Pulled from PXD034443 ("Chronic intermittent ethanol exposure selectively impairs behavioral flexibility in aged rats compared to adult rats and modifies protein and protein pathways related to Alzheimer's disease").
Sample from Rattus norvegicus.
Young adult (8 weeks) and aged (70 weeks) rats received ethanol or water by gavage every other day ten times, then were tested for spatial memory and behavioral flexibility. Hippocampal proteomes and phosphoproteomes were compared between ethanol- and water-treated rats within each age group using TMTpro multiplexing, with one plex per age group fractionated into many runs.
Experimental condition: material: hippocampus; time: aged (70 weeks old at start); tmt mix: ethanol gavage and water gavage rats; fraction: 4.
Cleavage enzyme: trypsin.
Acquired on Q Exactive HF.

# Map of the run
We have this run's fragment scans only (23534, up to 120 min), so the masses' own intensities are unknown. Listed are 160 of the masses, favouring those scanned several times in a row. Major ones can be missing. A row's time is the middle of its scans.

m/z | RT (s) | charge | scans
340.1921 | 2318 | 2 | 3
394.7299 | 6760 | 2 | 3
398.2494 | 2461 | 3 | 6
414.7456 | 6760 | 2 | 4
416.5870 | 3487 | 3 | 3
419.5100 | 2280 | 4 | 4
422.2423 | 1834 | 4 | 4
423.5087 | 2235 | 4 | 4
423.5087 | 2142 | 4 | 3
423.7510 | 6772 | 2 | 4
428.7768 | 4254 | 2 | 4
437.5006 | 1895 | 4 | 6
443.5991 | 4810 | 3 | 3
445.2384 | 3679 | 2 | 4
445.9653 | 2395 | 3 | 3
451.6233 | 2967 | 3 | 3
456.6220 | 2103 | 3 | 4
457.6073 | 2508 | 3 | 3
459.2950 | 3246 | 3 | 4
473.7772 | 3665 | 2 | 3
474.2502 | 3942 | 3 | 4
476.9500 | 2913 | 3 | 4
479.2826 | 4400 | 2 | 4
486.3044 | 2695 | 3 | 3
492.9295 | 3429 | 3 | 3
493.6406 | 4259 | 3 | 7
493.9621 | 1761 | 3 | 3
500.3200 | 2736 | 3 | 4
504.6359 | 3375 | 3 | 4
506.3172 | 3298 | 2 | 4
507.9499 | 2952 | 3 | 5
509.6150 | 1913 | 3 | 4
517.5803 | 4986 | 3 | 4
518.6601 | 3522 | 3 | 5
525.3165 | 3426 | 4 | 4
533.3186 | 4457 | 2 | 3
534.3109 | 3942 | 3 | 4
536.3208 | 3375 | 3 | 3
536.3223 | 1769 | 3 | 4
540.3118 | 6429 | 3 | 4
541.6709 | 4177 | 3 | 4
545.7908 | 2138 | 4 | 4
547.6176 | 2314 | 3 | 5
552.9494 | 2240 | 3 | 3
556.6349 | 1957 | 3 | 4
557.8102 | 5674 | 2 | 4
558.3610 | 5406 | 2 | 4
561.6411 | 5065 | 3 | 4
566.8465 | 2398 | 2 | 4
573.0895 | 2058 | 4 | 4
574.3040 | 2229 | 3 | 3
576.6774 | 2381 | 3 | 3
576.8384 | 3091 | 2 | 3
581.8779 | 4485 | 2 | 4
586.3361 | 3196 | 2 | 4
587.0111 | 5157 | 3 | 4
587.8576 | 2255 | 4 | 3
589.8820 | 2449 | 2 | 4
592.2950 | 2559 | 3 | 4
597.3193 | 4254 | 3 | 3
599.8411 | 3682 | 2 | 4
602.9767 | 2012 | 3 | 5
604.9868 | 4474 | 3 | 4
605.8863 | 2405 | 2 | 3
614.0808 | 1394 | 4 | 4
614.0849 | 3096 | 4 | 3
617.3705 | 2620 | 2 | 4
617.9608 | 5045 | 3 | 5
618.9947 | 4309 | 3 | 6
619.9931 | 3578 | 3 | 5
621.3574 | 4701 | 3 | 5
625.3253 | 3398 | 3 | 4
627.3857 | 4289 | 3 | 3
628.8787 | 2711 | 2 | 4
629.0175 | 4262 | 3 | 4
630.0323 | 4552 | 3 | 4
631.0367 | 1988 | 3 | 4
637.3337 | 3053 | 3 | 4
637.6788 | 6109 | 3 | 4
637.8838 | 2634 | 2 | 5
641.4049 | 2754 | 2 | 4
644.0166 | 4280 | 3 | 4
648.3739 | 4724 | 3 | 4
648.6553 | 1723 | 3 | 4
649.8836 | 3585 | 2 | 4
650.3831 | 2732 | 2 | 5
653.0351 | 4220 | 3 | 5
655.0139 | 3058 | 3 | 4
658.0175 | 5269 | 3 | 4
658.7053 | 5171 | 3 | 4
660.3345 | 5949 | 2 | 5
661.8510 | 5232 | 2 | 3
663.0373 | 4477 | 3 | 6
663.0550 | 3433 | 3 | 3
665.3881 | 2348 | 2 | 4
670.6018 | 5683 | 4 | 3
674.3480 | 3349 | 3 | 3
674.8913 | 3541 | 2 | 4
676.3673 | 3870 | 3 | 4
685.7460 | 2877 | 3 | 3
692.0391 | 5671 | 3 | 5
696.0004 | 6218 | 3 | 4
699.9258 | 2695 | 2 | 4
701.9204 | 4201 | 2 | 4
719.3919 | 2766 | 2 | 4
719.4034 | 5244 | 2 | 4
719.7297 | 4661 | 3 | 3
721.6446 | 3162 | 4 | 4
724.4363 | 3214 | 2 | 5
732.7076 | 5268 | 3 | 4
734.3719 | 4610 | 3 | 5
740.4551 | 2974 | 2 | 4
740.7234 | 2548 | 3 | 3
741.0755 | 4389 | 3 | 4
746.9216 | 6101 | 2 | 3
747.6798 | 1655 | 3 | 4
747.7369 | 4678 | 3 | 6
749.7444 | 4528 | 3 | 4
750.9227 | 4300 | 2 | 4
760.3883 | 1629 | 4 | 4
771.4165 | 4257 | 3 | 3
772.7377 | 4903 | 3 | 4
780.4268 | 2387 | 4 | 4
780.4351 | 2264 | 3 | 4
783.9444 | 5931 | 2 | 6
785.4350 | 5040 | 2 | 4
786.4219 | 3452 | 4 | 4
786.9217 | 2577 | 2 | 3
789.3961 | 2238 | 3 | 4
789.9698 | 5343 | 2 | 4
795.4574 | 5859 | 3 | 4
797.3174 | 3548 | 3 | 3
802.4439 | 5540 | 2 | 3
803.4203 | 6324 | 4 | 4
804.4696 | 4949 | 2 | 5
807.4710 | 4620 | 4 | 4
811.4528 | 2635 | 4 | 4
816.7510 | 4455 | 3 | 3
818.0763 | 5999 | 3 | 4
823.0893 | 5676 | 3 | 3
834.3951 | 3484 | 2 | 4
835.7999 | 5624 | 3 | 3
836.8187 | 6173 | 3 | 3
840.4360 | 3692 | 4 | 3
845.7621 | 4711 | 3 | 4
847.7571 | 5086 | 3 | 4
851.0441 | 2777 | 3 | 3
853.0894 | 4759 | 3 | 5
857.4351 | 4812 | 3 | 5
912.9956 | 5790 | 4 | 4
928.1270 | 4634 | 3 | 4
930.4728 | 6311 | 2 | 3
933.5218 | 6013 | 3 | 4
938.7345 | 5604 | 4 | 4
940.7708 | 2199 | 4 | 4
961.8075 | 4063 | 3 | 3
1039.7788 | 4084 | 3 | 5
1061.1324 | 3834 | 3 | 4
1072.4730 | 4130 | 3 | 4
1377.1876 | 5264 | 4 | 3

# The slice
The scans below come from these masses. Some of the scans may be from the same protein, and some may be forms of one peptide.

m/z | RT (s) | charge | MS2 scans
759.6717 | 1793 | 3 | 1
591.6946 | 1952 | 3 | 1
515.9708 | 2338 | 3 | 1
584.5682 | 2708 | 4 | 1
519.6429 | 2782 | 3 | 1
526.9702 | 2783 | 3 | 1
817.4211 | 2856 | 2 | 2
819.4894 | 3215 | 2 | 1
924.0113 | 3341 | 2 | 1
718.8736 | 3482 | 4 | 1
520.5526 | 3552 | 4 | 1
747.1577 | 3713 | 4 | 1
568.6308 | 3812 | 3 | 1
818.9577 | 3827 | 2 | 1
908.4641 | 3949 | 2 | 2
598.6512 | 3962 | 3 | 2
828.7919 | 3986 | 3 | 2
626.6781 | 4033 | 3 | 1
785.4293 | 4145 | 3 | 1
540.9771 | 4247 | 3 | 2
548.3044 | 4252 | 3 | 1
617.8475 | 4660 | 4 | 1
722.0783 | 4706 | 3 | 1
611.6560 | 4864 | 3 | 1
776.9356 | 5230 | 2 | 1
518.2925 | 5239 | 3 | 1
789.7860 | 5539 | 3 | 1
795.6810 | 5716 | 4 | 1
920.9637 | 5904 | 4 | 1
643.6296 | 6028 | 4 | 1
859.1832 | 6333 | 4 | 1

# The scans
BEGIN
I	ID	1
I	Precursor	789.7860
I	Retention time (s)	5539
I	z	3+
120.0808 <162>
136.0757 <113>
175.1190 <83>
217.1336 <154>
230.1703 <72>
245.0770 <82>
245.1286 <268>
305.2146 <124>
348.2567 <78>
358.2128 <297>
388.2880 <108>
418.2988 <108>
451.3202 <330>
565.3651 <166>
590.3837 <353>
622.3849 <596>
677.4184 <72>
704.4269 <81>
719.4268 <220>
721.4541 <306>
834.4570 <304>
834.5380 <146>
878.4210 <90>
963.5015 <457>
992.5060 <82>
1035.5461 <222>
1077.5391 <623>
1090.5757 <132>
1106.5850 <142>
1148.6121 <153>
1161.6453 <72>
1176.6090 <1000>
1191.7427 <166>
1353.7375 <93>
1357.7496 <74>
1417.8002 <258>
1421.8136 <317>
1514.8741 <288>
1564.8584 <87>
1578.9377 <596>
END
Candidate: unidentified

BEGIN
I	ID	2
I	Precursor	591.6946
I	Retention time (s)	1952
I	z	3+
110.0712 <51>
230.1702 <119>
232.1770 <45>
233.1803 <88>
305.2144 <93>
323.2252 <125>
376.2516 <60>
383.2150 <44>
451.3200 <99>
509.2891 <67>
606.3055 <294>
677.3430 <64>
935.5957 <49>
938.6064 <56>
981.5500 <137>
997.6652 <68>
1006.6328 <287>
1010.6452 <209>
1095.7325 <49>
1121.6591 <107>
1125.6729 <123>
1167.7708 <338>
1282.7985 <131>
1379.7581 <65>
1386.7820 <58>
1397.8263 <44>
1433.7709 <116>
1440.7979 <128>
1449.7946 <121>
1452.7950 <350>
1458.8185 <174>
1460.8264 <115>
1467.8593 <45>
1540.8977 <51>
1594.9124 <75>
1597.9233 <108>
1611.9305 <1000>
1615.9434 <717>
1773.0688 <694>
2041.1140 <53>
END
Candidate: [TMTpro]-ADN[Deamidated]AVNK[TMTpro]K[TMTpro]
How sure: 0.99
Source protein: Phospholipid-transporting ATPase (Atp8a1, A6JDA0)
Annotation:
451.3200 → y1
997.6652 → y3
1167.7708 → y5
1282.7985 → y6
1397.8263 → y7
376.2516 → b1
606.3055 → b3
677.3430 → b4
1773.0688 → precursor
305.2144 → whole tag

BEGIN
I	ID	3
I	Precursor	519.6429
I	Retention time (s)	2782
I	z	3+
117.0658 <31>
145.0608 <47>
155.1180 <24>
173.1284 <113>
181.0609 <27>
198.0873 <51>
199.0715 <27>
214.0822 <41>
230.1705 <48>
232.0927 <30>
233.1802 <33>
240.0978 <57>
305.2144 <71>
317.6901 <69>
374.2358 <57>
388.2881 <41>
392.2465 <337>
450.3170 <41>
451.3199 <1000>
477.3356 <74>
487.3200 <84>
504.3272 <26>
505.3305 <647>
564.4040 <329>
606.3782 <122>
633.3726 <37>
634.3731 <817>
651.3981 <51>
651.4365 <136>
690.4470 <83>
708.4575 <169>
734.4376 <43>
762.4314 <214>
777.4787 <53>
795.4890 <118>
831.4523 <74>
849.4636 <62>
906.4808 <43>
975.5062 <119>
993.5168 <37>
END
Candidate: [TMTpro]-SLEQSGSLK[TMTpro]
How sure: 0.99
Source protein: Lambda-crystallin homolog (Cryl1, Q811X6)
Annotation:
451.3199 → y1
564.4040 → y2
651.4365 → y3
708.4575 → y4
795.4890 → y5
392.2465 → b1
505.3305 → b2
634.3731 → b3
762.4314 → b4
849.4636 → b5
906.4808 → b6
993.5168 → b7
690.4470 → y4-H2O
777.4787 → y5-H2O
487.3200 → b2-H2O
831.4523 → b5-H2O
975.5062 → b7-H2O
477.3356 → a2
606.3782 → a3
734.4376 → a4
117.0658 → internal SG-CO
145.0608 → internal SG
214.0822 → internal SGS-H2O
232.0927 → internal SGS
305.2144 → whole tag

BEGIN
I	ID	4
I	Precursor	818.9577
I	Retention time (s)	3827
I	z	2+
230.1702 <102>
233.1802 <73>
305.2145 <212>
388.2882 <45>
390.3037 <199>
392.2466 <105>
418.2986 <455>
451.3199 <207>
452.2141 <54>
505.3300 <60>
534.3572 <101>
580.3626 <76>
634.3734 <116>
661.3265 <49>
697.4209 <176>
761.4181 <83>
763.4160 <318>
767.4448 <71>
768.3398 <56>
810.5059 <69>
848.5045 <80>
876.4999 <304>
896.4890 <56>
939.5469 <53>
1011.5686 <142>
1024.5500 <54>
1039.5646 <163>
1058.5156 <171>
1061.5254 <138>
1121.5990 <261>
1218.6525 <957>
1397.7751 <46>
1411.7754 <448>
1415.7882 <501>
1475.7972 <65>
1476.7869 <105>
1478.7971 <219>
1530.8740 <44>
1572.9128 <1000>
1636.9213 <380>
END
Candidate: [TMTpro]-SLEEIYM[Oxidation]K[TMTpro]
How sure: 0.99
Source protein: Protein IMPACT (Impact, Q5GFD9)
Annotation:
451.3199 → y1
761.4181 → y3
392.2466 → b1
505.3300 → b2
634.3734 → b3
763.4160 → b4
876.4999 → b5
1039.5646 → b6
534.3572 → y2-CH4SO
697.4209 → y3-CH4SO
810.5059 → y4-CH4SO
939.5469 → y5-CH4SO
848.5045 → a5
1011.5686 → a6
1636.9213 → precursor
305.2145 → whole tag

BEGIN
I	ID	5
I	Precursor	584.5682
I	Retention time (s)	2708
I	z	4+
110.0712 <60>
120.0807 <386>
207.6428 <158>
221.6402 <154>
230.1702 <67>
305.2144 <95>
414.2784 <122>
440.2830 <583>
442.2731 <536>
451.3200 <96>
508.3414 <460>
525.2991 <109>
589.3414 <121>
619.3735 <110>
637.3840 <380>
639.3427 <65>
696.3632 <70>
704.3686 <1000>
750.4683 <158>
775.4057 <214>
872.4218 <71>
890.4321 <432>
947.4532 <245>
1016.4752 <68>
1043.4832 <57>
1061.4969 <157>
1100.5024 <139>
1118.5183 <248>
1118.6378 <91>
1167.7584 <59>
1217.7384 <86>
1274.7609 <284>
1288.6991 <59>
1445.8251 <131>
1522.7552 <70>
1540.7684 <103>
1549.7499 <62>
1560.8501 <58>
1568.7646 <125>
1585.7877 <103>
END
Candidate: none found

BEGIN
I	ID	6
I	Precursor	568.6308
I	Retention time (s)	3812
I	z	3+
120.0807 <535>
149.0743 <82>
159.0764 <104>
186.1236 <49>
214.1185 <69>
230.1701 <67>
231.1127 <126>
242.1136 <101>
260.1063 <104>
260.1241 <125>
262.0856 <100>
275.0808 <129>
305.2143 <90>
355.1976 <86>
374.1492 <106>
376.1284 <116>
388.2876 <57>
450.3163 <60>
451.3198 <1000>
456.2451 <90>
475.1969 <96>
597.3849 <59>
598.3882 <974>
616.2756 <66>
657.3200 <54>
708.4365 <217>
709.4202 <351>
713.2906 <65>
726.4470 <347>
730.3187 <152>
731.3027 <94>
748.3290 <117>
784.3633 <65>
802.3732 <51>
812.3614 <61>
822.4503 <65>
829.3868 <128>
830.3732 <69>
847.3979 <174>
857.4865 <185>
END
Candidate: TGTLTC[Carbamidomethyl]NVMQFK[TMTpro]
How sure: 0.99
Source protein: Phospholipid-transporting ATPase (Atp8a1, A6JDA0)
Annotation:
451.3198 → y1
598.3882 → y2
726.4470 → y3
857.4865 → y4
159.0764 → b2
260.1241 → b3
748.3290 → b7
847.3979 → b8
708.4365 → y3-H2O
709.4202 → y3-NH3
242.1136 → b3-H2O
355.1976 → b4-H2O
456.2451 → b5-H2O
616.2756 → b6-H2O
730.3187 → b7-H2O
731.3027 → b7-NH3
829.3868 → b8-H2O
830.3732 → b8-NH3
186.1236 → internal NV-CO
214.1185 → internal NV
260.1063 → internal MQ
262.0856 → internal TC[Carbamidomethyl]
275.0808 → internal C[Carbamidomethyl]N
374.1492 → internal C[Carbamidomethyl]NV
376.1284 → internal TC[Carbamidomethyl]N
475.1969 → internal TC[Carbamidomethyl]NV
120.0807 → imm(F)
305.2143 → whole tag

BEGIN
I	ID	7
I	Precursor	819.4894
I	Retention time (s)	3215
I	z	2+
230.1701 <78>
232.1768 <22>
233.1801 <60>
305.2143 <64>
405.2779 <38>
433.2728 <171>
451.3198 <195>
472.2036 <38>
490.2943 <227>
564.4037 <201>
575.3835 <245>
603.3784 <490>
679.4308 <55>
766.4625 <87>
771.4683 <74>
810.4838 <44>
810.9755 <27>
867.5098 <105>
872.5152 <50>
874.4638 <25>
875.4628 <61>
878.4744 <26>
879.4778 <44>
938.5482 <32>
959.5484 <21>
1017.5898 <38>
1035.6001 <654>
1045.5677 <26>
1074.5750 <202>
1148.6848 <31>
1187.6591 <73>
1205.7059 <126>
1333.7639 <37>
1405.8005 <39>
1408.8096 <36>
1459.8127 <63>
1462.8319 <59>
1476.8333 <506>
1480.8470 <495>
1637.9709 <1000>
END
Candidate: [TMTpro]-QGLPATSDIK[TMTpro]
How sure: 0.99
Source protein: Phospholipid-transporting ATPase (Atp8a1, A6JDA0)
Annotation:
451.3198 → y1
564.4037 → y2
679.4308 → y3
766.4625 → y4
867.5098 → y5
938.5482 → y6
1035.6001 → y7
1148.6848 → y8
1205.7059 → y9
433.2728 → b1
490.2943 → b2
603.3784 → b3
771.4683 → b5
872.5152 → b6
959.5484 → b7
1074.5750 → b8
1187.6591 → b9
1017.5898 → y7-H2O
405.2779 → a1
575.3835 → a3
810.4838 → precursor-H2O++
810.9755 → precursor-NH3++
1637.9709 → precursor
472.2036 → internal PATSD
305.2143 → whole tag

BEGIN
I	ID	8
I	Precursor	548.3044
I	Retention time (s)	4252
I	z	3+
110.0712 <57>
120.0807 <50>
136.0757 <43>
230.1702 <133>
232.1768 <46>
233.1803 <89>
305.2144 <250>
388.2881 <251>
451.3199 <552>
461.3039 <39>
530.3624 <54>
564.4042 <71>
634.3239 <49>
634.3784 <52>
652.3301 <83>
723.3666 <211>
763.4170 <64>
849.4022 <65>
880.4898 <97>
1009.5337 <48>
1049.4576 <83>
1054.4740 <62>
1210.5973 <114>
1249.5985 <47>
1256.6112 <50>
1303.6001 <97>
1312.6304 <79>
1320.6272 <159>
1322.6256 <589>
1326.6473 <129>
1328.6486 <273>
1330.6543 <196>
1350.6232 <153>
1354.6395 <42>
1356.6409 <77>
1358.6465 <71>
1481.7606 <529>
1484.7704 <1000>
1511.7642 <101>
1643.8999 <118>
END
Candidate: not identified

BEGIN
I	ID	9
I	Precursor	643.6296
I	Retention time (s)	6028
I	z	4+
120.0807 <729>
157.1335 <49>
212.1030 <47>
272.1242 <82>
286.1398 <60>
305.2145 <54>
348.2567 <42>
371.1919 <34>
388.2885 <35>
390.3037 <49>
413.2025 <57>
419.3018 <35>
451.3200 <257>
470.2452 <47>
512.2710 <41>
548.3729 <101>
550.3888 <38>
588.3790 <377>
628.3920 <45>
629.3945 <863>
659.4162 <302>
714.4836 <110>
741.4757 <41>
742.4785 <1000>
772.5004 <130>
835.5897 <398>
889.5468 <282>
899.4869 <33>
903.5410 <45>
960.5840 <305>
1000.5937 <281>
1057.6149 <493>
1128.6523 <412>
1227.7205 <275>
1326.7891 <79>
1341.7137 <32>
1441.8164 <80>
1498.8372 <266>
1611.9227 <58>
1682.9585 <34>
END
Candidate: [TMTpro]-IPNIFAIGDVVAGPMLAHK[TMTpro]
How sure: 0.99
Source protein: Dihydrolipoyl dehydrogenase, mitochondrial (Dld, Q6P6R2)
Annotation:
451.3200 → y1
588.3790 → y2
659.4162 → y3
772.5004 → y4
903.5410 → y5
1000.5937 → y6
1057.6149 → y7
1128.6523 → y8
1227.7205 → y9
1326.7891 → y10
1441.8164 → y11
1498.8372 → y12
1611.9227 → y13
1682.9585 → y14
629.3945 → b3
742.4785 → b4
889.5468 → b5
960.5840 → b6
390.3037 → a1
714.4836 → a4
212.1030 → internal PN
272.1242 → internal GDV
286.1398 → internal IGD
371.1919 → internal GDVV
120.0807 → imm(F)
305.2145 → whole tag

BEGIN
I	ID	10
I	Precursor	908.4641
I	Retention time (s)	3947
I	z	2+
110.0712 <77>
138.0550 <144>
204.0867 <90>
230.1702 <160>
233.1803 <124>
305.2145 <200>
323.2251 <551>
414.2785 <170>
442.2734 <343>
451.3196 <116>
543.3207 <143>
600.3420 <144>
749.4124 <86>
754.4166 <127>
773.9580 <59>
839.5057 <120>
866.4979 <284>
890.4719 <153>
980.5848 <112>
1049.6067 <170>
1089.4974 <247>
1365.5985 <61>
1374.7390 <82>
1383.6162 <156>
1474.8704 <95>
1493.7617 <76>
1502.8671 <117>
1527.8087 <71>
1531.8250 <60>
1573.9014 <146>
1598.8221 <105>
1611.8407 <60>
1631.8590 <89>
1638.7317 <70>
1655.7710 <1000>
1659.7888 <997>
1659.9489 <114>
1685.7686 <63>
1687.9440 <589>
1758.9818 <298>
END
Candidate: no reliable match

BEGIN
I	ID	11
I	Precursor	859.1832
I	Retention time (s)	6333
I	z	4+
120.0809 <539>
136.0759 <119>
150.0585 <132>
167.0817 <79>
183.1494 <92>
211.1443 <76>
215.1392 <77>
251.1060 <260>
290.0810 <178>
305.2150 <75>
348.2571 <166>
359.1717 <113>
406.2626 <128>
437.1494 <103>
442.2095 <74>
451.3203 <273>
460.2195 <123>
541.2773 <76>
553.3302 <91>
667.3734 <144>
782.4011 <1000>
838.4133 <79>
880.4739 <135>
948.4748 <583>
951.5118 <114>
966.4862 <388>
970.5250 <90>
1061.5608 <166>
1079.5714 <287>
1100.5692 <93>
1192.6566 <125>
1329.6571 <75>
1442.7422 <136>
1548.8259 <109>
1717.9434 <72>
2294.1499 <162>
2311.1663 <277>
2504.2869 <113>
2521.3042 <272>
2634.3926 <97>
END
Candidate: [TMTpro]-TFNDPSLLENLQNNHPTAPIIC[Carbamidomethyl]EFLTM
How sure: 0.99
Source protein: Phospholipid-transporting ATPase (Atp8a1, A6JDA0)
Annotation:
150.0585 → y1
251.1060 → y2
406.2626 → b1
553.3302 → b2
667.3734 → b3
782.4011 → b4
966.4862 → b6
1079.5714 → b7
1192.6566 → b8
1548.8259 → b11
2311.1663 → b18
2521.3042 → b20
2634.3926 → b21
948.4748 → b6-H2O
1061.5608 → b7-H2O
2294.1499 → b18-NH3
2504.2869 → b20-NH3
183.1494 → internal PI-CO
211.1443 → internal PI
215.1392 → internal LT
290.0810 → internal C[Carbamidomethyl]E
437.1494 → internal C[Carbamidomethyl]EF
120.0809 → imm(F)
305.2150 → whole tag

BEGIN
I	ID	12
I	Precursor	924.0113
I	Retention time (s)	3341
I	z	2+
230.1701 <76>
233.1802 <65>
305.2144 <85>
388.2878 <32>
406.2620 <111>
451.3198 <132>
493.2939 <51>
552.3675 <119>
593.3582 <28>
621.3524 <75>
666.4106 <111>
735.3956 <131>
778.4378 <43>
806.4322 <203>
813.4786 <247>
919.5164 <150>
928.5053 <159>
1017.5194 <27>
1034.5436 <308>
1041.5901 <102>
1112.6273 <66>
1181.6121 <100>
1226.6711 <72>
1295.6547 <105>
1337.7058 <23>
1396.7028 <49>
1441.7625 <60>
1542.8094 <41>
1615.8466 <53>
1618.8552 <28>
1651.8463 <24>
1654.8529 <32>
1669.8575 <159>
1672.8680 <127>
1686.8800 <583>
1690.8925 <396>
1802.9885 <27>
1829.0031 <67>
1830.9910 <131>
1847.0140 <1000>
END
Candidate: [TMTpro]-TSQNALDFNTK[TMTpro]
How sure: 0.99
Source protein: Phospholipid-transporting ATPase (Atp8a1, A6JDA0)
Annotation:
451.3198 → y1
552.3675 → y2
666.4106 → y3
813.4786 → y4
928.5053 → y5
1041.5901 → y6
1112.6273 → y7
1226.6711 → y8
1441.7625 → y10
406.2620 → b1
493.2939 → b2
621.3524 → b3
735.3956 → b4
806.4322 → b5
919.5164 → b6
1034.5436 → b7
1181.6121 → b8
1295.6547 → b9
1396.7028 → b10
1337.7058 → y9-NH3
1017.5194 → b7-NH3
593.3582 → a3
778.4378 → a5
1847.0140 → precursor
305.2144 → whole tag

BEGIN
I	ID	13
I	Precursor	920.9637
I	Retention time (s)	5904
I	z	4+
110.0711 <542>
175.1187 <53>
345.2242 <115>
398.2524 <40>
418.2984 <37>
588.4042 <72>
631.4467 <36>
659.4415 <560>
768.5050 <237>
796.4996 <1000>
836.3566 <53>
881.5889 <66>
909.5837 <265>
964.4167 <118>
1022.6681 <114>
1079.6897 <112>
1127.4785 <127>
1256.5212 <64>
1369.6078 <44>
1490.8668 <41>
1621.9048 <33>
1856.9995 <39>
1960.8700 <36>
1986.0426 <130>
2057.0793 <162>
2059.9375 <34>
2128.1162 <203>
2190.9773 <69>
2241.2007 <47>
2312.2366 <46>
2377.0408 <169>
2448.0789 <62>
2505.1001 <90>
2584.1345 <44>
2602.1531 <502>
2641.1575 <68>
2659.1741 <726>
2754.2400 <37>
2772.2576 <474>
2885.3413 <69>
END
Candidate: [TMTpro]-ILGAHILGPGAGEMVNEAALALEYGASC[Carbamidomethyl]EDVAR with a sodium ion in place of a proton (+21.982 Da) (unlocalised)
How sure: 0.90
Source protein: Dihydrolipoyl dehydrogenase, mitochondrial (Dld, Q6P6R2)
Annotation:
175.1187 → y1
345.2242 → y3
836.3566 → y7
964.4167 → y9
1127.4785 → y10
1256.5212 → y11
1369.6078 → y12
1960.8700 → y18
2059.9375 → y19
2190.9773 → y20
2377.0408 → y22
2448.0789 → y23
2505.1001 → y24
2602.1531 → y25
2659.1741 → y26
2772.2576 → y27
2885.3413 → y28
418.2984 → b1
588.4042 → b3
659.4415 → b4
796.4996 → b5
909.5837 → b6
1022.6681 → b7
1079.6897 → b8
1490.8668 → b13
1621.9048 → b14
1986.0426 → b17
2057.0793 → b18
2128.1162 → b19
2241.2007 → b20
2312.2366 → b21
2584.1345 → y25-H2O
2641.1575 → y26-H2O
2754.2400 → y27-H2O
631.4467 → a4
768.5050 → a5
881.5889 → a6
110.0711 → imm(H)

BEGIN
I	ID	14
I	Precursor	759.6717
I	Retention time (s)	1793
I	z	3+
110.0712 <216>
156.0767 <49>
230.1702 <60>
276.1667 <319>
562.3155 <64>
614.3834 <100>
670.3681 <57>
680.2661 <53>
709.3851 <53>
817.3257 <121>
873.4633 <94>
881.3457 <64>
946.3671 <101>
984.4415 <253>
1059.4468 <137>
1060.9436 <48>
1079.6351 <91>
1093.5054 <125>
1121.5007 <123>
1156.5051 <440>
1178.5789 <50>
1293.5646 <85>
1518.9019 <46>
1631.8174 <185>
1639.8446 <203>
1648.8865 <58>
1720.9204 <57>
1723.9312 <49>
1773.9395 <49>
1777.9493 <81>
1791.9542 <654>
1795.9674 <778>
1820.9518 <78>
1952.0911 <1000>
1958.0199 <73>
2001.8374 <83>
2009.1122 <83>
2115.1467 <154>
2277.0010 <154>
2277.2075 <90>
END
Candidate: [TMTpro]-EQFC[Carbamidomethyl]DHPLEHC[Carbamidomethyl]EDTR
How sure: 0.99
Source protein: Ankyrin repeat and SOCS box protein 1 (Asb1, A0A8I5ZYZ6)
Annotation:
276.1667 → y2
680.2661 → y5
817.3257 → y6
946.3671 → y7
1059.4468 → y8
1156.5051 → y9
1293.5646 → y10
562.3155 → b2
709.3851 → b3
984.4415 → b5
1121.5007 → b6
2001.8374 → b13
1093.5054 → a6
2277.0010 → precursor
110.0712 → imm(H)

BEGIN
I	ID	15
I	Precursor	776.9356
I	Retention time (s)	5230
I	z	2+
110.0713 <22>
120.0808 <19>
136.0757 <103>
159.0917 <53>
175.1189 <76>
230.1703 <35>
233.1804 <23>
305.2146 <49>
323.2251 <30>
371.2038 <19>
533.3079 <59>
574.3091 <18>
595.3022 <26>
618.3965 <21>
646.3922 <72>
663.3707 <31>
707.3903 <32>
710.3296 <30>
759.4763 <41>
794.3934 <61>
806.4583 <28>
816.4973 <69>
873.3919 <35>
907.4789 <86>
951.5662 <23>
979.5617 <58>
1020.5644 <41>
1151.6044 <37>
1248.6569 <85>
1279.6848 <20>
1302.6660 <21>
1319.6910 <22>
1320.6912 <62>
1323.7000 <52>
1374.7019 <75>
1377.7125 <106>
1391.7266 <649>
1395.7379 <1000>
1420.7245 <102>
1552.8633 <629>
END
Candidate: [TMTpro]-PMILGYWNVR
How sure: 0.99
Source protein: Glutathione S-transferase Mu 1 (Gstm1, P04905)
Annotation:
175.1189 → y1
574.3091 → y4
794.3934 → y6
907.4789 → y7
1020.5644 → y8
1151.6044 → y9
533.3079 → b2
646.3922 → b3
759.4763 → b4
816.4973 → b5
979.5617 → b6
1279.6848 → b8
371.2038 → y3-NH3
618.3965 → a3
951.5662 → a6
1552.8633 → precursor
136.0757 → imm(Y)
159.0917 → imm(W)
305.2146 → whole tag

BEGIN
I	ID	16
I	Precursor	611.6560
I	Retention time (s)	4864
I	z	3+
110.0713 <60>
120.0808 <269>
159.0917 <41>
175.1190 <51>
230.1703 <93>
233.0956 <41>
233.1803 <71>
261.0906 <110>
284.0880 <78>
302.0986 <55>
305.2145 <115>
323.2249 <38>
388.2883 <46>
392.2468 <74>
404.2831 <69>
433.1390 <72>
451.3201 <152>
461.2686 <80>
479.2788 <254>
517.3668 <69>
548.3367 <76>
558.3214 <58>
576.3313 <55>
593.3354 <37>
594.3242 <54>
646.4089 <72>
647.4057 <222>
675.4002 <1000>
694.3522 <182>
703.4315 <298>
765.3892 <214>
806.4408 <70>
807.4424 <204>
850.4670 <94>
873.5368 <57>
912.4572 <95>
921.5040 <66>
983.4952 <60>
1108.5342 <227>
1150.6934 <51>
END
Candidate: [TMTpro]-VLEGM[Oxidation]AFAGFVSER
How sure: 0.99
Source protein: SET binding factor 1 (Sbf1, M0RAP5)
Annotation:
175.1190 → y1
694.3522 → y6
765.3892 → y7
912.4572 → y8
983.4952 → y9
404.2831 → b1
517.3668 → b2
646.4089 → b3
703.4315 → b4
850.4670 → b5
921.5040 → b6
120.0808 → imm(F)
305.2145 → whole tag

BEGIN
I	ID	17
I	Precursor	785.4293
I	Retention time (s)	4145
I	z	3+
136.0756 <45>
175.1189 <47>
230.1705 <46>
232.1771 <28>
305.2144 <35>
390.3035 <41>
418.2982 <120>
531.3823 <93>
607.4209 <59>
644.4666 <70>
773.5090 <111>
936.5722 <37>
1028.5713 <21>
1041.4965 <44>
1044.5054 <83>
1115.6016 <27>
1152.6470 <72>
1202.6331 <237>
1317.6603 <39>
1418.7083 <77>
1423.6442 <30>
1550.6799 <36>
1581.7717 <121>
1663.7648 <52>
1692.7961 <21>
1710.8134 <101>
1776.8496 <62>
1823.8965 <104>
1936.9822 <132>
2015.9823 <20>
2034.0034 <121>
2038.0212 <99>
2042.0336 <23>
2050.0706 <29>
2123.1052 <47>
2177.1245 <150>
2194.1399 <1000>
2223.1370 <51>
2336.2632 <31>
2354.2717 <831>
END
Candidate: [TMTpro]-LLLEYTDSSYEEK[TMTpro]R
How sure: 0.99
Source protein: Glutathione S-transferase Mu 1 (Gstm1, P04905) (or a close relative)
Annotation:
175.1189 → y1
607.4209 → y2
1028.5713 → y5
1115.6016 → y6
1202.6331 → y7
1317.6603 → y8
1418.7083 → y9
1581.7717 → y10
1710.8134 → y11
1823.8965 → y12
1936.9822 → y13
418.2982 → b1
531.3823 → b2
644.4666 → b3
773.5090 → b4
936.5722 → b5
1152.6470 → b7
1692.7961 → y11-H2O
390.3035 → a1
2354.2717 → precursor
136.0756 → imm(Y)
305.2144 → whole tag

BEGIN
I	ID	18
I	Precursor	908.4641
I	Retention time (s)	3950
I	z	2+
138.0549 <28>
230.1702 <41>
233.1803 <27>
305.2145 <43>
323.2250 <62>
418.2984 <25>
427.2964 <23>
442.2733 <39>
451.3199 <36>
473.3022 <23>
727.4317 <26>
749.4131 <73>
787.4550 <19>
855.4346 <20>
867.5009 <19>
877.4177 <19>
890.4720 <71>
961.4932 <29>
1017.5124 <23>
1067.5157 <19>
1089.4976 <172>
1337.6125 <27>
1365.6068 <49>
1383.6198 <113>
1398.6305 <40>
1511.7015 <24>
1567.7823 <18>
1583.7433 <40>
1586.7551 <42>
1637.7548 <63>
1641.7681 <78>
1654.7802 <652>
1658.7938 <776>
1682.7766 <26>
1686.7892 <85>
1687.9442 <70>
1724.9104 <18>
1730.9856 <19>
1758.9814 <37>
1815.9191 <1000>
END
Candidate: [TMTpro]-LC[Carbamidomethyl]YNPDFEK[TMTpro] + a sodium ion in place of a proton (+21.982 Da) (site open)
How sure: 0.40
Source protein: Glutathione S-transferase Mu 1 (Gstm1, P04905) (or a close relative), if the peptide is right
Annotation:
451.3199 → y1
727.4317 → y3
961.4932 → y5
1398.6305 → y8
418.2984 → b1
855.4346 → b4
1089.4976 → b6
1365.6068 → b8
1337.6125 → a8
1815.9191 → precursor
305.2145 → whole tag

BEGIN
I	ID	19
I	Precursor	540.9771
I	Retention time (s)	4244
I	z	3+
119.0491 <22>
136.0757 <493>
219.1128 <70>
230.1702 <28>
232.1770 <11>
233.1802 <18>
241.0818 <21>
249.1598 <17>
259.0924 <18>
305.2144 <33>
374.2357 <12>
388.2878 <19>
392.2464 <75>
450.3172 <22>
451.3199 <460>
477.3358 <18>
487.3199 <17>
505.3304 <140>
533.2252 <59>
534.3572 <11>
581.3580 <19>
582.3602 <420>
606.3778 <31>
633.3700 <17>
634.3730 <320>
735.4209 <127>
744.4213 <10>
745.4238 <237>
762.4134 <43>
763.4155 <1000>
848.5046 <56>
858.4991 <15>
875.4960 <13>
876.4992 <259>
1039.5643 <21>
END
Against scan 4, the neutral mass is about 15.99 Da lighter. Recurring here: that scan's b1, b2, b3, b4, b5, b6 and y1. Moved by the same mass: that scan's y3 to 745.4238.
Candidate: [TMTpro]-SLEEIYMK[TMTpro]
How sure: 0.99
Source protein: Protein IMPACT (Impact, Q5GFD9)
Annotation:
451.3199 → y1
582.3602 → y2
745.4238 → y3
392.2464 → b1
505.3304 → b2
634.3730 → b3
763.4155 → b4
876.4992 → b5
1039.5643 → b6
487.3199 → b2-H2O
477.3358 → a2
606.3778 → a3
735.4209 → a4
848.5046 → a5
241.0818 → internal EE-H2O
259.0924 → internal EE
136.0757 → imm(Y)
305.2144 → whole tag

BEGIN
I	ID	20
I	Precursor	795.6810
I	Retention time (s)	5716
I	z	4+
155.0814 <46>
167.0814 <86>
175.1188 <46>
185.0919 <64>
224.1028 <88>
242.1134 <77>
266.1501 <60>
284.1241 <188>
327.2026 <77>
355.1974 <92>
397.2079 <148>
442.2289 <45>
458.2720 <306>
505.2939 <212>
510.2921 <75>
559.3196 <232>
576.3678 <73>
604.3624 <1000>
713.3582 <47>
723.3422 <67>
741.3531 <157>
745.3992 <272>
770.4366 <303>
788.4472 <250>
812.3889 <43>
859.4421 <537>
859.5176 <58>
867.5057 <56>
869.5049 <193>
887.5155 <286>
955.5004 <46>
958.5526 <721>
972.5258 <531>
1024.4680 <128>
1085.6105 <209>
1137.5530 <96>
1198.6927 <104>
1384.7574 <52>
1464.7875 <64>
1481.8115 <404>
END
Candidate: [TMTpro]-EAVPSVAPSGLSGGGGAPGELIINWTPVSR
How sure: 0.99
Source protein: Contactin-2 (Cntn2, G3V758)
Annotation:
175.1188 → y1
458.2720 → y4
559.3196 → y5
745.3992 → y6
859.4421 → y7
972.5258 → y8
1085.6105 → y9
1198.6927 → y10
1384.7574 → y12
1481.8115 → y13
505.2939 → b2
604.3624 → b3
788.4472 → b5
887.5155 → b6
958.5526 → b7
955.5004 → y8-NH3
1464.7875 → y13-NH3
770.4366 → b5-H2O
869.5049 → b6-H2O
576.3678 → a3
859.5176 → a6
155.0814 → internal PG
167.0814 → internal PS-H2O
185.0919 → internal PS
224.1028 → internal PSG-H2O
242.1134 → internal PSG
284.1241 → internal PGE
355.1974 → internal AVPS
397.2079 → internal PGEL
442.2289 → internal PSGLS
510.2921 → internal PGELI

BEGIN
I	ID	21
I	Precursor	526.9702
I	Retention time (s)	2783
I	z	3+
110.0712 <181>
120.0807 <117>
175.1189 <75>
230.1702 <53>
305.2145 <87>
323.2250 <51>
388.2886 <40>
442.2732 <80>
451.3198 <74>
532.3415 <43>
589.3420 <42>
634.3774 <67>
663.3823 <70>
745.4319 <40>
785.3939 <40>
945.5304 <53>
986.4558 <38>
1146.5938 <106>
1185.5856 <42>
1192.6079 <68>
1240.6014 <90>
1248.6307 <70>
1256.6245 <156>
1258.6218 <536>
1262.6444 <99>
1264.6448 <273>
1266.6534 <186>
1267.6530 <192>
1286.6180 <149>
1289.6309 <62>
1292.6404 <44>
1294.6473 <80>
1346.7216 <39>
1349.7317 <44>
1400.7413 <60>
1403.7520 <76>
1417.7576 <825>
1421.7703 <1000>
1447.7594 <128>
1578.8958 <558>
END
Candidate: unknown

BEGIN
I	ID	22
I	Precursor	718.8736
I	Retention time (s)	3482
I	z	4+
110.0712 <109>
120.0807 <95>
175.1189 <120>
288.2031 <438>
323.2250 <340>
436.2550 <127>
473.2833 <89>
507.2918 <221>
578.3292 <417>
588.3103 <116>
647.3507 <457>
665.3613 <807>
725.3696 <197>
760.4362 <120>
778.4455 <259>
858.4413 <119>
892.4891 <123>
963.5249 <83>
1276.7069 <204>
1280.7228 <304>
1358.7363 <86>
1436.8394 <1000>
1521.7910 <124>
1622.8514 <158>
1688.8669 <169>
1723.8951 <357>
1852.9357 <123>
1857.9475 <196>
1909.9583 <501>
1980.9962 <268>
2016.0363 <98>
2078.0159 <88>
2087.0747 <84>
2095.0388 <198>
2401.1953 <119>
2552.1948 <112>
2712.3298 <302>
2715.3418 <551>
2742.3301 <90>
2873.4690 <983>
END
Candidate: no reliable match

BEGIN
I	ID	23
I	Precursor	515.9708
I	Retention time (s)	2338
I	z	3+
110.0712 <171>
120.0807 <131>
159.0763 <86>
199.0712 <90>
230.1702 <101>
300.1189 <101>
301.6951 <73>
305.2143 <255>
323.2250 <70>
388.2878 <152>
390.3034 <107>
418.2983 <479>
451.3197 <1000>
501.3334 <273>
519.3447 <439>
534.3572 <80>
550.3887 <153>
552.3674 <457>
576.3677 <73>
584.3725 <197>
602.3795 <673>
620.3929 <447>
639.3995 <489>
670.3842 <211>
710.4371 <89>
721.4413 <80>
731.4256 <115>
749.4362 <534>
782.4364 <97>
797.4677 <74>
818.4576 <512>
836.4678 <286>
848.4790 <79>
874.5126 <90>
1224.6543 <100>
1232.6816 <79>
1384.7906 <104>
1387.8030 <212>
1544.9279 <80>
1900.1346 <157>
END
Candidate: [TMTpro]-ITTESASTK[TMTpro]
How sure: 0.99
Source protein: Pleckstrin homology domain containing A5 (Plekha5, E9PTG5)
Annotation:
451.3197 → y1
552.3674 → y2
639.3995 → y3
710.4371 → y4
797.4677 → y5
418.2983 → b1
519.3447 → b2
620.3929 → b3
749.4362 → b4
836.4678 → b5
534.3572 → y2-H2O
501.3334 → b2-H2O
602.3795 → b3-H2O
731.4256 → b4-H2O
818.4576 → b5-H2O
390.3034 → a1
721.4413 → a4
159.0763 → internal SA
305.2143 → whole tag

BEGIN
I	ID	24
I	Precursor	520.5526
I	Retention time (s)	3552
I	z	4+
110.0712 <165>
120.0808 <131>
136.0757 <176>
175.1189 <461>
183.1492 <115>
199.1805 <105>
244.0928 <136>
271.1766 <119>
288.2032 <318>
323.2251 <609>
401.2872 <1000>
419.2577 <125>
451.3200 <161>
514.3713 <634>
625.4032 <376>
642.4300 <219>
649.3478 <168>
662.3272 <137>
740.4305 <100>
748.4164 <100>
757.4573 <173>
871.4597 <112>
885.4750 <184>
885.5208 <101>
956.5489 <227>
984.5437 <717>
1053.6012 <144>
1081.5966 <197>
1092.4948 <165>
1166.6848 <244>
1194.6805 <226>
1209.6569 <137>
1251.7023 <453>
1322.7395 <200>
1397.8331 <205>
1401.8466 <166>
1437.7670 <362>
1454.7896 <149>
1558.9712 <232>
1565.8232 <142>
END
Candidate: [TMTpro]-LDGHGTVPLGADQILLR
How sure: 0.99
Source protein: Phospholipid-transporting ATPase (Atp8a1, A6JDA0)
Annotation:
175.1189 → y1
288.2032 → y2
401.2872 → y3
514.3713 → y4
642.4300 → y5
757.4573 → y6
885.5208 → y8
885.4750 → b6
984.5437 → b7
1081.5966 → b8
1194.6805 → b9
1251.7023 → b10
1322.7395 → b11
1437.7670 → b12
1565.8232 → b13
271.1766 → y2-NH3
625.4032 → y5-NH3
740.4305 → y6-NH3
956.5489 → a7
1053.6012 → a8
1166.6848 → a9
244.0928 → internal DQ
110.0712 → imm(H)

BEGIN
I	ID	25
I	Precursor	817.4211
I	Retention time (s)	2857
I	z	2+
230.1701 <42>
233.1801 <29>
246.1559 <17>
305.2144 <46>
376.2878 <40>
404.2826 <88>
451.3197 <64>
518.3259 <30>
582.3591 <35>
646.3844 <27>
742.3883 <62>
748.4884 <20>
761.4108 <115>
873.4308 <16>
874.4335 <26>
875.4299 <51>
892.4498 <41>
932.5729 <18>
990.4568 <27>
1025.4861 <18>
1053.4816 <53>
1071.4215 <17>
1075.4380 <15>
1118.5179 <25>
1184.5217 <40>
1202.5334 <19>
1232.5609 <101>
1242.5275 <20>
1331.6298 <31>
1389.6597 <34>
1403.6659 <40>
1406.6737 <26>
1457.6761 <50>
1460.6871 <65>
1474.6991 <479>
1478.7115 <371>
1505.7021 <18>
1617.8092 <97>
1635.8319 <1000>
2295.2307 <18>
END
Candidate: [TMTpro]-VNQDMC[Carbamidomethyl]MK[TMTpro]
How sure: 0.99
Source protein: Lambda-crystallin homolog (Cryl1, Q811X6)
Annotation:
451.3197 → y1
582.3591 → y2
742.3883 → y3
873.4308 → y4
404.2826 → b1
518.3259 → b2
646.3844 → b3
761.4108 → b4
892.4498 → b5
874.4335 → b5-H2O
875.4299 → b5-NH3
376.2878 → a1
305.2144 → whole tag

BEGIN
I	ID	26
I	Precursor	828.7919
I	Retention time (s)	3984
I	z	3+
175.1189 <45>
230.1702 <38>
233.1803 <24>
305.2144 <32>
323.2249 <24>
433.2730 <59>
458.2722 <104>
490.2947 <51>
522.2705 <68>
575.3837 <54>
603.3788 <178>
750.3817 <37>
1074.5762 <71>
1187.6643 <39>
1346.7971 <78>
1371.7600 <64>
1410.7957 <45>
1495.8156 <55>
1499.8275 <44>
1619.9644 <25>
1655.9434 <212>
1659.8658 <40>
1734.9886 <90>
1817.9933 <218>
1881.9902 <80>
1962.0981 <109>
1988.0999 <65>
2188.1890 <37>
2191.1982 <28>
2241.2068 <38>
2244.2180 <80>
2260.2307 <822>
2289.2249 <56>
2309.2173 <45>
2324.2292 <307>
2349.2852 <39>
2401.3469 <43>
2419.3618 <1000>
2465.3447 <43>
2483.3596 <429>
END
Relative to scan 7, this peptide measures about 846.39 Da heavier. Shared peaks include scan 7's b1, b2, b3, b8 and b9. Shifted by that mass: scan 7's y2 to 1410.7957 (y9 here), y7 to 1881.9902 (y14 here).
Candidate: [TMTpro]-QGLPATSDIK[TMTpro]DIDSLM[Oxidation]R
How sure: 0.99
Source protein: Phospholipid-transporting ATPase (Atp8a1, A6JDA0)
Annotation:
175.1189 → y1
522.2705 → y4
750.3817 → y6
1410.7957 → y9
1881.9902 → y14
433.2730 → b1
490.2947 → b2
603.3788 → b3
1074.5762 → b8
1187.6643 → b9
1619.9644 → b10
1734.9886 → b11
458.2722 → y4-CH4SO
1346.7971 → y9-CH4SO
1817.9933 → y14-CH4SO
1988.0999 → y16-CH4SO
575.3837 → a3
305.2144 → whole tag

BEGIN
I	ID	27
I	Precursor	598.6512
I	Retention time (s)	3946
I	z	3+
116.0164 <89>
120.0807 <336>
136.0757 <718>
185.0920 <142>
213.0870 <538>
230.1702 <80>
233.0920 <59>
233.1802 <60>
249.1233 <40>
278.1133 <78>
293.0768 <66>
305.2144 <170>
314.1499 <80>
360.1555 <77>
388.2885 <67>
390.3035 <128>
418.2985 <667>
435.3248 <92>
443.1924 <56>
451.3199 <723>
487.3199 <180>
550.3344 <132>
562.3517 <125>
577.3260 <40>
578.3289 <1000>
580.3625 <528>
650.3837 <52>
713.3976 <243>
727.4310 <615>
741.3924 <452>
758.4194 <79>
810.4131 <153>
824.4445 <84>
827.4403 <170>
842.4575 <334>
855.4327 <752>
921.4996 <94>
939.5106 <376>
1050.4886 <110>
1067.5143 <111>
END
Candidate: [TMTpro]-LC[Carbamidomethyl]YNPDFEK[TMTpro]
How sure: 0.99
Source protein: Glutathione S-transferase Mu 1 (Gstm1, P04905) (or a close relative)
Annotation:
451.3199 → y1
580.3625 → y2
727.4310 → y3
842.4575 → y4
939.5106 → y5
418.2985 → b1
578.3289 → b2
741.3924 → b3
855.4327 → b4
1067.5143 → b6
562.3517 → y2-H2O
824.4445 → y4-H2O
921.4996 → y5-H2O
1050.4886 → b6-NH3
390.3035 → a1
550.3344 → a2
713.3976 → a3
827.4403 → a4
185.0920 → internal PD-CO
213.0870 → internal PD
278.1133 → internal YN
360.1555 → internal PDF
120.0807 → imm(F)
136.0757 → imm(Y)
305.2144 → whole tag

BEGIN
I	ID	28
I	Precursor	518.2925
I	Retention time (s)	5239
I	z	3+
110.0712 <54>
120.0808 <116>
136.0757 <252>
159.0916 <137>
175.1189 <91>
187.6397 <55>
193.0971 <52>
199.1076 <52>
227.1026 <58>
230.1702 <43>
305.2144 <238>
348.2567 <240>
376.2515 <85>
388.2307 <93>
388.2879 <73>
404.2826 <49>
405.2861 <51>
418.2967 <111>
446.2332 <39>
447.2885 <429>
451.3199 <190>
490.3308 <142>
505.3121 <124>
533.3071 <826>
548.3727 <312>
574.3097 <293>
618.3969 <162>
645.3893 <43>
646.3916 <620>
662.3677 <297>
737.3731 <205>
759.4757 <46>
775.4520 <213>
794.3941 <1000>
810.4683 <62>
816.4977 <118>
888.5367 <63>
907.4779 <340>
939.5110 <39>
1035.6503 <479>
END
The same neutral mass as scan 15, in a different charge state and at about the same time. Recurring here: scan 15's b2, b3, b4, b5, y1, y4, y6 and y7.
Candidate: [TMTpro]-PMILGYWNVR
How sure: 0.99
Source protein: Glutathione S-transferase Mu 1 (Gstm1, P04905)
Annotation:
175.1189 → y1
388.2307 → y3
574.3097 → y4
737.3731 → y5
794.3941 → y6
907.4779 → y7
533.3071 → b2
646.3916 → b3
759.4757 → b4
816.4977 → b5
505.3121 → a2
618.3969 → a3
136.0757 → imm(Y)
159.0916 → imm(W)
305.2144 → whole tag

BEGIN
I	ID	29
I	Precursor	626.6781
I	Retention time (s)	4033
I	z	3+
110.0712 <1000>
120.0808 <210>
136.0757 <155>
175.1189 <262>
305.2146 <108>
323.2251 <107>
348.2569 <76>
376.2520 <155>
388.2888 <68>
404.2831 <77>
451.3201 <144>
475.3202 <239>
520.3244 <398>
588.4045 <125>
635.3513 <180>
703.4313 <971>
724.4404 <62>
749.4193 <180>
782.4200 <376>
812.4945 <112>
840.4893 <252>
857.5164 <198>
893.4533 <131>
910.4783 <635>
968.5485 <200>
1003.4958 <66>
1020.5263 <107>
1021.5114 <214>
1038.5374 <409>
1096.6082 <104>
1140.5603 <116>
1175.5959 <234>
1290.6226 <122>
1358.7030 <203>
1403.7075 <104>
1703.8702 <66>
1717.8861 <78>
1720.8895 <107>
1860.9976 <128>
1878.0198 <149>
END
Candidate: [TMTpro]-AVLDHQQFDFVVR
How sure: 0.99
Source protein: SET binding factor 1 (Sbf1, M0RAP5)
Annotation:
175.1189 → y1
520.3244 → y4
635.3513 → y5
782.4200 → y6
910.4783 → y7
1038.5374 → y8
1175.5959 → y9
1290.6226 → y10
1403.7075 → y11
376.2520 → b1
475.3202 → b2
588.4045 → b3
703.4313 → b4
840.4893 → b5
968.5485 → b6
1096.6082 → b7
1358.7030 → b9
893.4533 → y7-NH3
1020.5263 → y8-H2O
1021.5114 → y8-NH3
348.2569 → a1
812.4945 → a5
1878.0198 → precursor
110.0712 → imm(H)
120.0808 → imm(F)
305.2146 → whole tag

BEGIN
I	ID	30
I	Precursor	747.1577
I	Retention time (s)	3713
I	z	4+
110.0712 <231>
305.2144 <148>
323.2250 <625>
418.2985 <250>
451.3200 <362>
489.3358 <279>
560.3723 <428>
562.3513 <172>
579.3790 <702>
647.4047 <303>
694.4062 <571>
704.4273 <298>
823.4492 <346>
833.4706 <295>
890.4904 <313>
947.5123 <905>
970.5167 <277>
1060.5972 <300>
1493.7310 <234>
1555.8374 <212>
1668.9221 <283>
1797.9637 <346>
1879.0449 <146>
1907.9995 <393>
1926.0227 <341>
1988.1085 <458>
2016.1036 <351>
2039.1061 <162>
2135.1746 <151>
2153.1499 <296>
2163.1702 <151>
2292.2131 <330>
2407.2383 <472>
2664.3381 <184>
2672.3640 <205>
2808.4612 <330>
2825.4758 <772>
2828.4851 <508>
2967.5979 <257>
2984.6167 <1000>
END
Candidate: unidentified

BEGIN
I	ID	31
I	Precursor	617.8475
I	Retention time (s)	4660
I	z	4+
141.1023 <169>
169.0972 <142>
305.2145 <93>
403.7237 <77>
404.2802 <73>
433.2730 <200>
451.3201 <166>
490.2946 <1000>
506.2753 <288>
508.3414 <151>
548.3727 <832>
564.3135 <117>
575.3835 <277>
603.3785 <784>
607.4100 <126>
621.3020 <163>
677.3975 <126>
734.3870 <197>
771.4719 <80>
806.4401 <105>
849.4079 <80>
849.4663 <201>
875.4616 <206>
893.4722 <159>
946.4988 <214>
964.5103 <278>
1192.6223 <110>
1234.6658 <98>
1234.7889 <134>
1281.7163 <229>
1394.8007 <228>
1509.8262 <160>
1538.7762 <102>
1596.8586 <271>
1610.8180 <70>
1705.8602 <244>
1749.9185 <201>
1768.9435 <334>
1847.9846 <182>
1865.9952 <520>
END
Against scan 26, this peptide measures about 15.99 Da lighter. Shared peaks include scan 26's b1, b2 and b3. Shifted by that mass: that scan's y4 to 506.2753, y6 to 734.3870, y9 to 1394.8007, y14 to 1865.9952.
Candidate: [TMTpro]-QGLPATSDIK[TMTpro]DIDSLMR
How sure: 0.99
Source protein: Phospholipid-transporting ATPase (Atp8a1, A6JDA0)
Annotation:
506.2753 → y4
621.3020 → y5
734.3870 → y6
849.4079 → y7
1281.7163 → y8
1394.8007 → y9
1509.8262 → y10
1596.8586 → y11
1768.9435 → y13
1865.9952 → y14
433.2730 → b1
490.2946 → b2
603.3785 → b3
771.4719 → b5
1847.9846 → y14-H2O
575.3835 → a3
141.1023 → internal PA-CO
169.0972 → internal PA
305.2145 → whole tag

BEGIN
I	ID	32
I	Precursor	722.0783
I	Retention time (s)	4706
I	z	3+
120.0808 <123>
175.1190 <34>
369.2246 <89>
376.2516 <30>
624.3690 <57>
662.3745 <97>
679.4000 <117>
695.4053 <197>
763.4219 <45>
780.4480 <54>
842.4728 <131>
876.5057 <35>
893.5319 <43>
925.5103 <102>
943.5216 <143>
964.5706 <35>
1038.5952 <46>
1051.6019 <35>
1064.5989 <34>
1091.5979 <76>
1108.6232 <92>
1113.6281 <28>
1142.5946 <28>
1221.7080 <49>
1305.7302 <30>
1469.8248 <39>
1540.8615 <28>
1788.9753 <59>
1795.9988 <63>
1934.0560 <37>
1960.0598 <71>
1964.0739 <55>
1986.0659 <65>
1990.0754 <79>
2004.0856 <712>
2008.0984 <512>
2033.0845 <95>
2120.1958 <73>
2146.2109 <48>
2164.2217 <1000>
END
Candidate: [TMTpro]-ATFAFTLGSALTPGRPPR
How sure: 0.99
Source protein: SET binding factor 1 (Sbf1, M0RAP5)
Annotation:
175.1190 → y1
369.2246 → y3
679.4000 → y6
780.4480 → y7
893.5319 → y8
964.5706 → y9
1051.6019 → y10
1108.6232 → y11
1221.7080 → y12
1469.8248 → y14
1540.8615 → y15
1788.9753 → y17
376.2516 → b1
624.3690 → b3
695.4053 → b4
842.4728 → b5
943.5216 → b6
1113.6281 → b8
1795.9988 → b15
662.3745 → y6-NH3
763.4219 → y7-NH3
876.5057 → y8-NH3
1091.5979 → y11-NH3
1305.7302 → y13-NH3
925.5103 → b6-H2O
1038.5952 → b7-H2O
2164.2217 → precursor
120.0808 → imm(F)

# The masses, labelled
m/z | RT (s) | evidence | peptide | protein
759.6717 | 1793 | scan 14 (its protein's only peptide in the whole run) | [TMTpro]-EQFC[Carbamidomethyl]DHPLEHC[Carbamidomethyl]EDTR | Asb1 (rests on one peptide)
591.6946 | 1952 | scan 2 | [TMTpro]-ADN[Deamidated]AVNK[TMTpro]K[TMTpro] | Atp8a1
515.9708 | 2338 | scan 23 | [TMTpro]-ITTESASTK[TMTpro] | Plekha5
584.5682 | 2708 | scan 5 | unlabelled | -
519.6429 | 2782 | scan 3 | [TMTpro]-SLEQSGSLK[TMTpro] | Cryl1
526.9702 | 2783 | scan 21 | unlabelled | -
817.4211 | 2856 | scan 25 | [TMTpro]-VNQDMC[Carbamidomethyl]MK[TMTpro] | Cryl1
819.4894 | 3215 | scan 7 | [TMTpro]-QGLPATSDIK[TMTpro] | Atp8a1
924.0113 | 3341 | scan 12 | [TMTpro]-TSQNALDFNTK[TMTpro] | Atp8a1
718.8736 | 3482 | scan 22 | unlabelled | -
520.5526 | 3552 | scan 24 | [TMTpro]-LDGHGTVPLGADQILLR | Atp8a1
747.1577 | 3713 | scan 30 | unlabelled | -
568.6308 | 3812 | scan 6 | TGTLTC[Carbamidomethyl]NVMQFK[TMTpro] | Atp8a1
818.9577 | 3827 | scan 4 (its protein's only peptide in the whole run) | [TMTpro]-SLEEIYM[Oxidation]K[TMTpro] | Impact (rests on one peptide)
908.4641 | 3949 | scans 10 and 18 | [TMTpro]-LC[Carbamidomethyl]YNPDFEK[TMTpro] + a sodium ion in place of a proton (+21.982 Da) (site open) (only a guess) | Gstm1 (or a close relative), if the peptide is right
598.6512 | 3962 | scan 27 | [TMTpro]-LC[Carbamidomethyl]YNPDFEK[TMTpro] | Gstm1 (or a close relative)
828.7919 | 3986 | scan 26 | [TMTpro]-QGLPATSDIK[TMTpro]DIDSLM[Oxidation]R | Atp8a1
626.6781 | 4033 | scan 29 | [TMTpro]-AVLDHQQFDFVVR | Sbf1
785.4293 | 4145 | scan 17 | [TMTpro]-LLLEYTDSSYEEK[TMTpro]R | Gstm1 (or a close relative)
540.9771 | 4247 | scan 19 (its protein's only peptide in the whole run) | [TMTpro]-SLEEIYMK[TMTpro] | Impact (rests on one peptide)
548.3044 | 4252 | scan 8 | unlabelled | -
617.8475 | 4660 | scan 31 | [TMTpro]-QGLPATSDIK[TMTpro]DIDSLMR | Atp8a1
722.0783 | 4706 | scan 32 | [TMTpro]-ATFAFTLGSALTPGRPPR | Sbf1
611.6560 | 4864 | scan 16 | [TMTpro]-VLEGM[Oxidation]AFAGFVSER | Sbf1
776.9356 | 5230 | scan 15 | [TMTpro]-PMILGYWNVR | Gstm1
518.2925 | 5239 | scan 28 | [TMTpro]-PMILGYWNVR | Gstm1
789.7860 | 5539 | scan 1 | unlabelled | -
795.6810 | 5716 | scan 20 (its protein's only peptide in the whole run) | [TMTpro]-EAVPSVAPSGLSGGGGAPGELIINWTPVSR | Cntn2 (rests on one peptide)
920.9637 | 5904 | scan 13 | [TMTpro]-ILGAHILGPGAGEMVNEAALALEYGASC[Carbamidomethyl]EDVAR with a sodium ion in place of a proton (+21.982 Da) (unlocalised) | Dld
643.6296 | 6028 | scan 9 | [TMTpro]-IPNIFAIGDVVAGPMLAHK[TMTpro] | Dld
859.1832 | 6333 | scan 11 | [TMTpro]-TFNDPSLLENLQNNHPTAPIIC[Carbamidomethyl]EFLTM | Atp8a1

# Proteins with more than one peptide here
- Scans 2, 6, 7, 11, 12, 24, 26 and 31: 7 peptides of Phospholipid-transporting ATPase (Atp8a1, A6JDA0). These scans cover residues 126-133, 198-214, 237-253, 411-422, 442-468 and 853-863 of its 1088 residues.
- Scans 3 and 25: 2 peptides of Lambda-crystallin homolog (Cryl1, Q811X6). These scans cover residues 55-63 and 280-287 of its 319 residues.
- Scans 9 and 13: 2 peptides of Dihydrolipoyl dehydrogenase, mitochondrial (Dld, Q6P6R2). These scans cover residues 347-365 and 450-482 of its 509 residues.
- Scans 15, 17, 27 and 28: 3 peptides of Glutathione S-transferase Mu 1 (Gstm1, P04905). These scans cover residues 2-11, 19-32 and 114-122 of its 218 residues. 2 of the peptides could also come from a close relative. Scan 18 may belong here too.
- Scans 16, 29 and 32: 3 peptides of SET binding factor 1 (Sbf1, M0RAP5). These scans cover residues 419-432, 614-626 and 1022-1039 of its 1893 residues.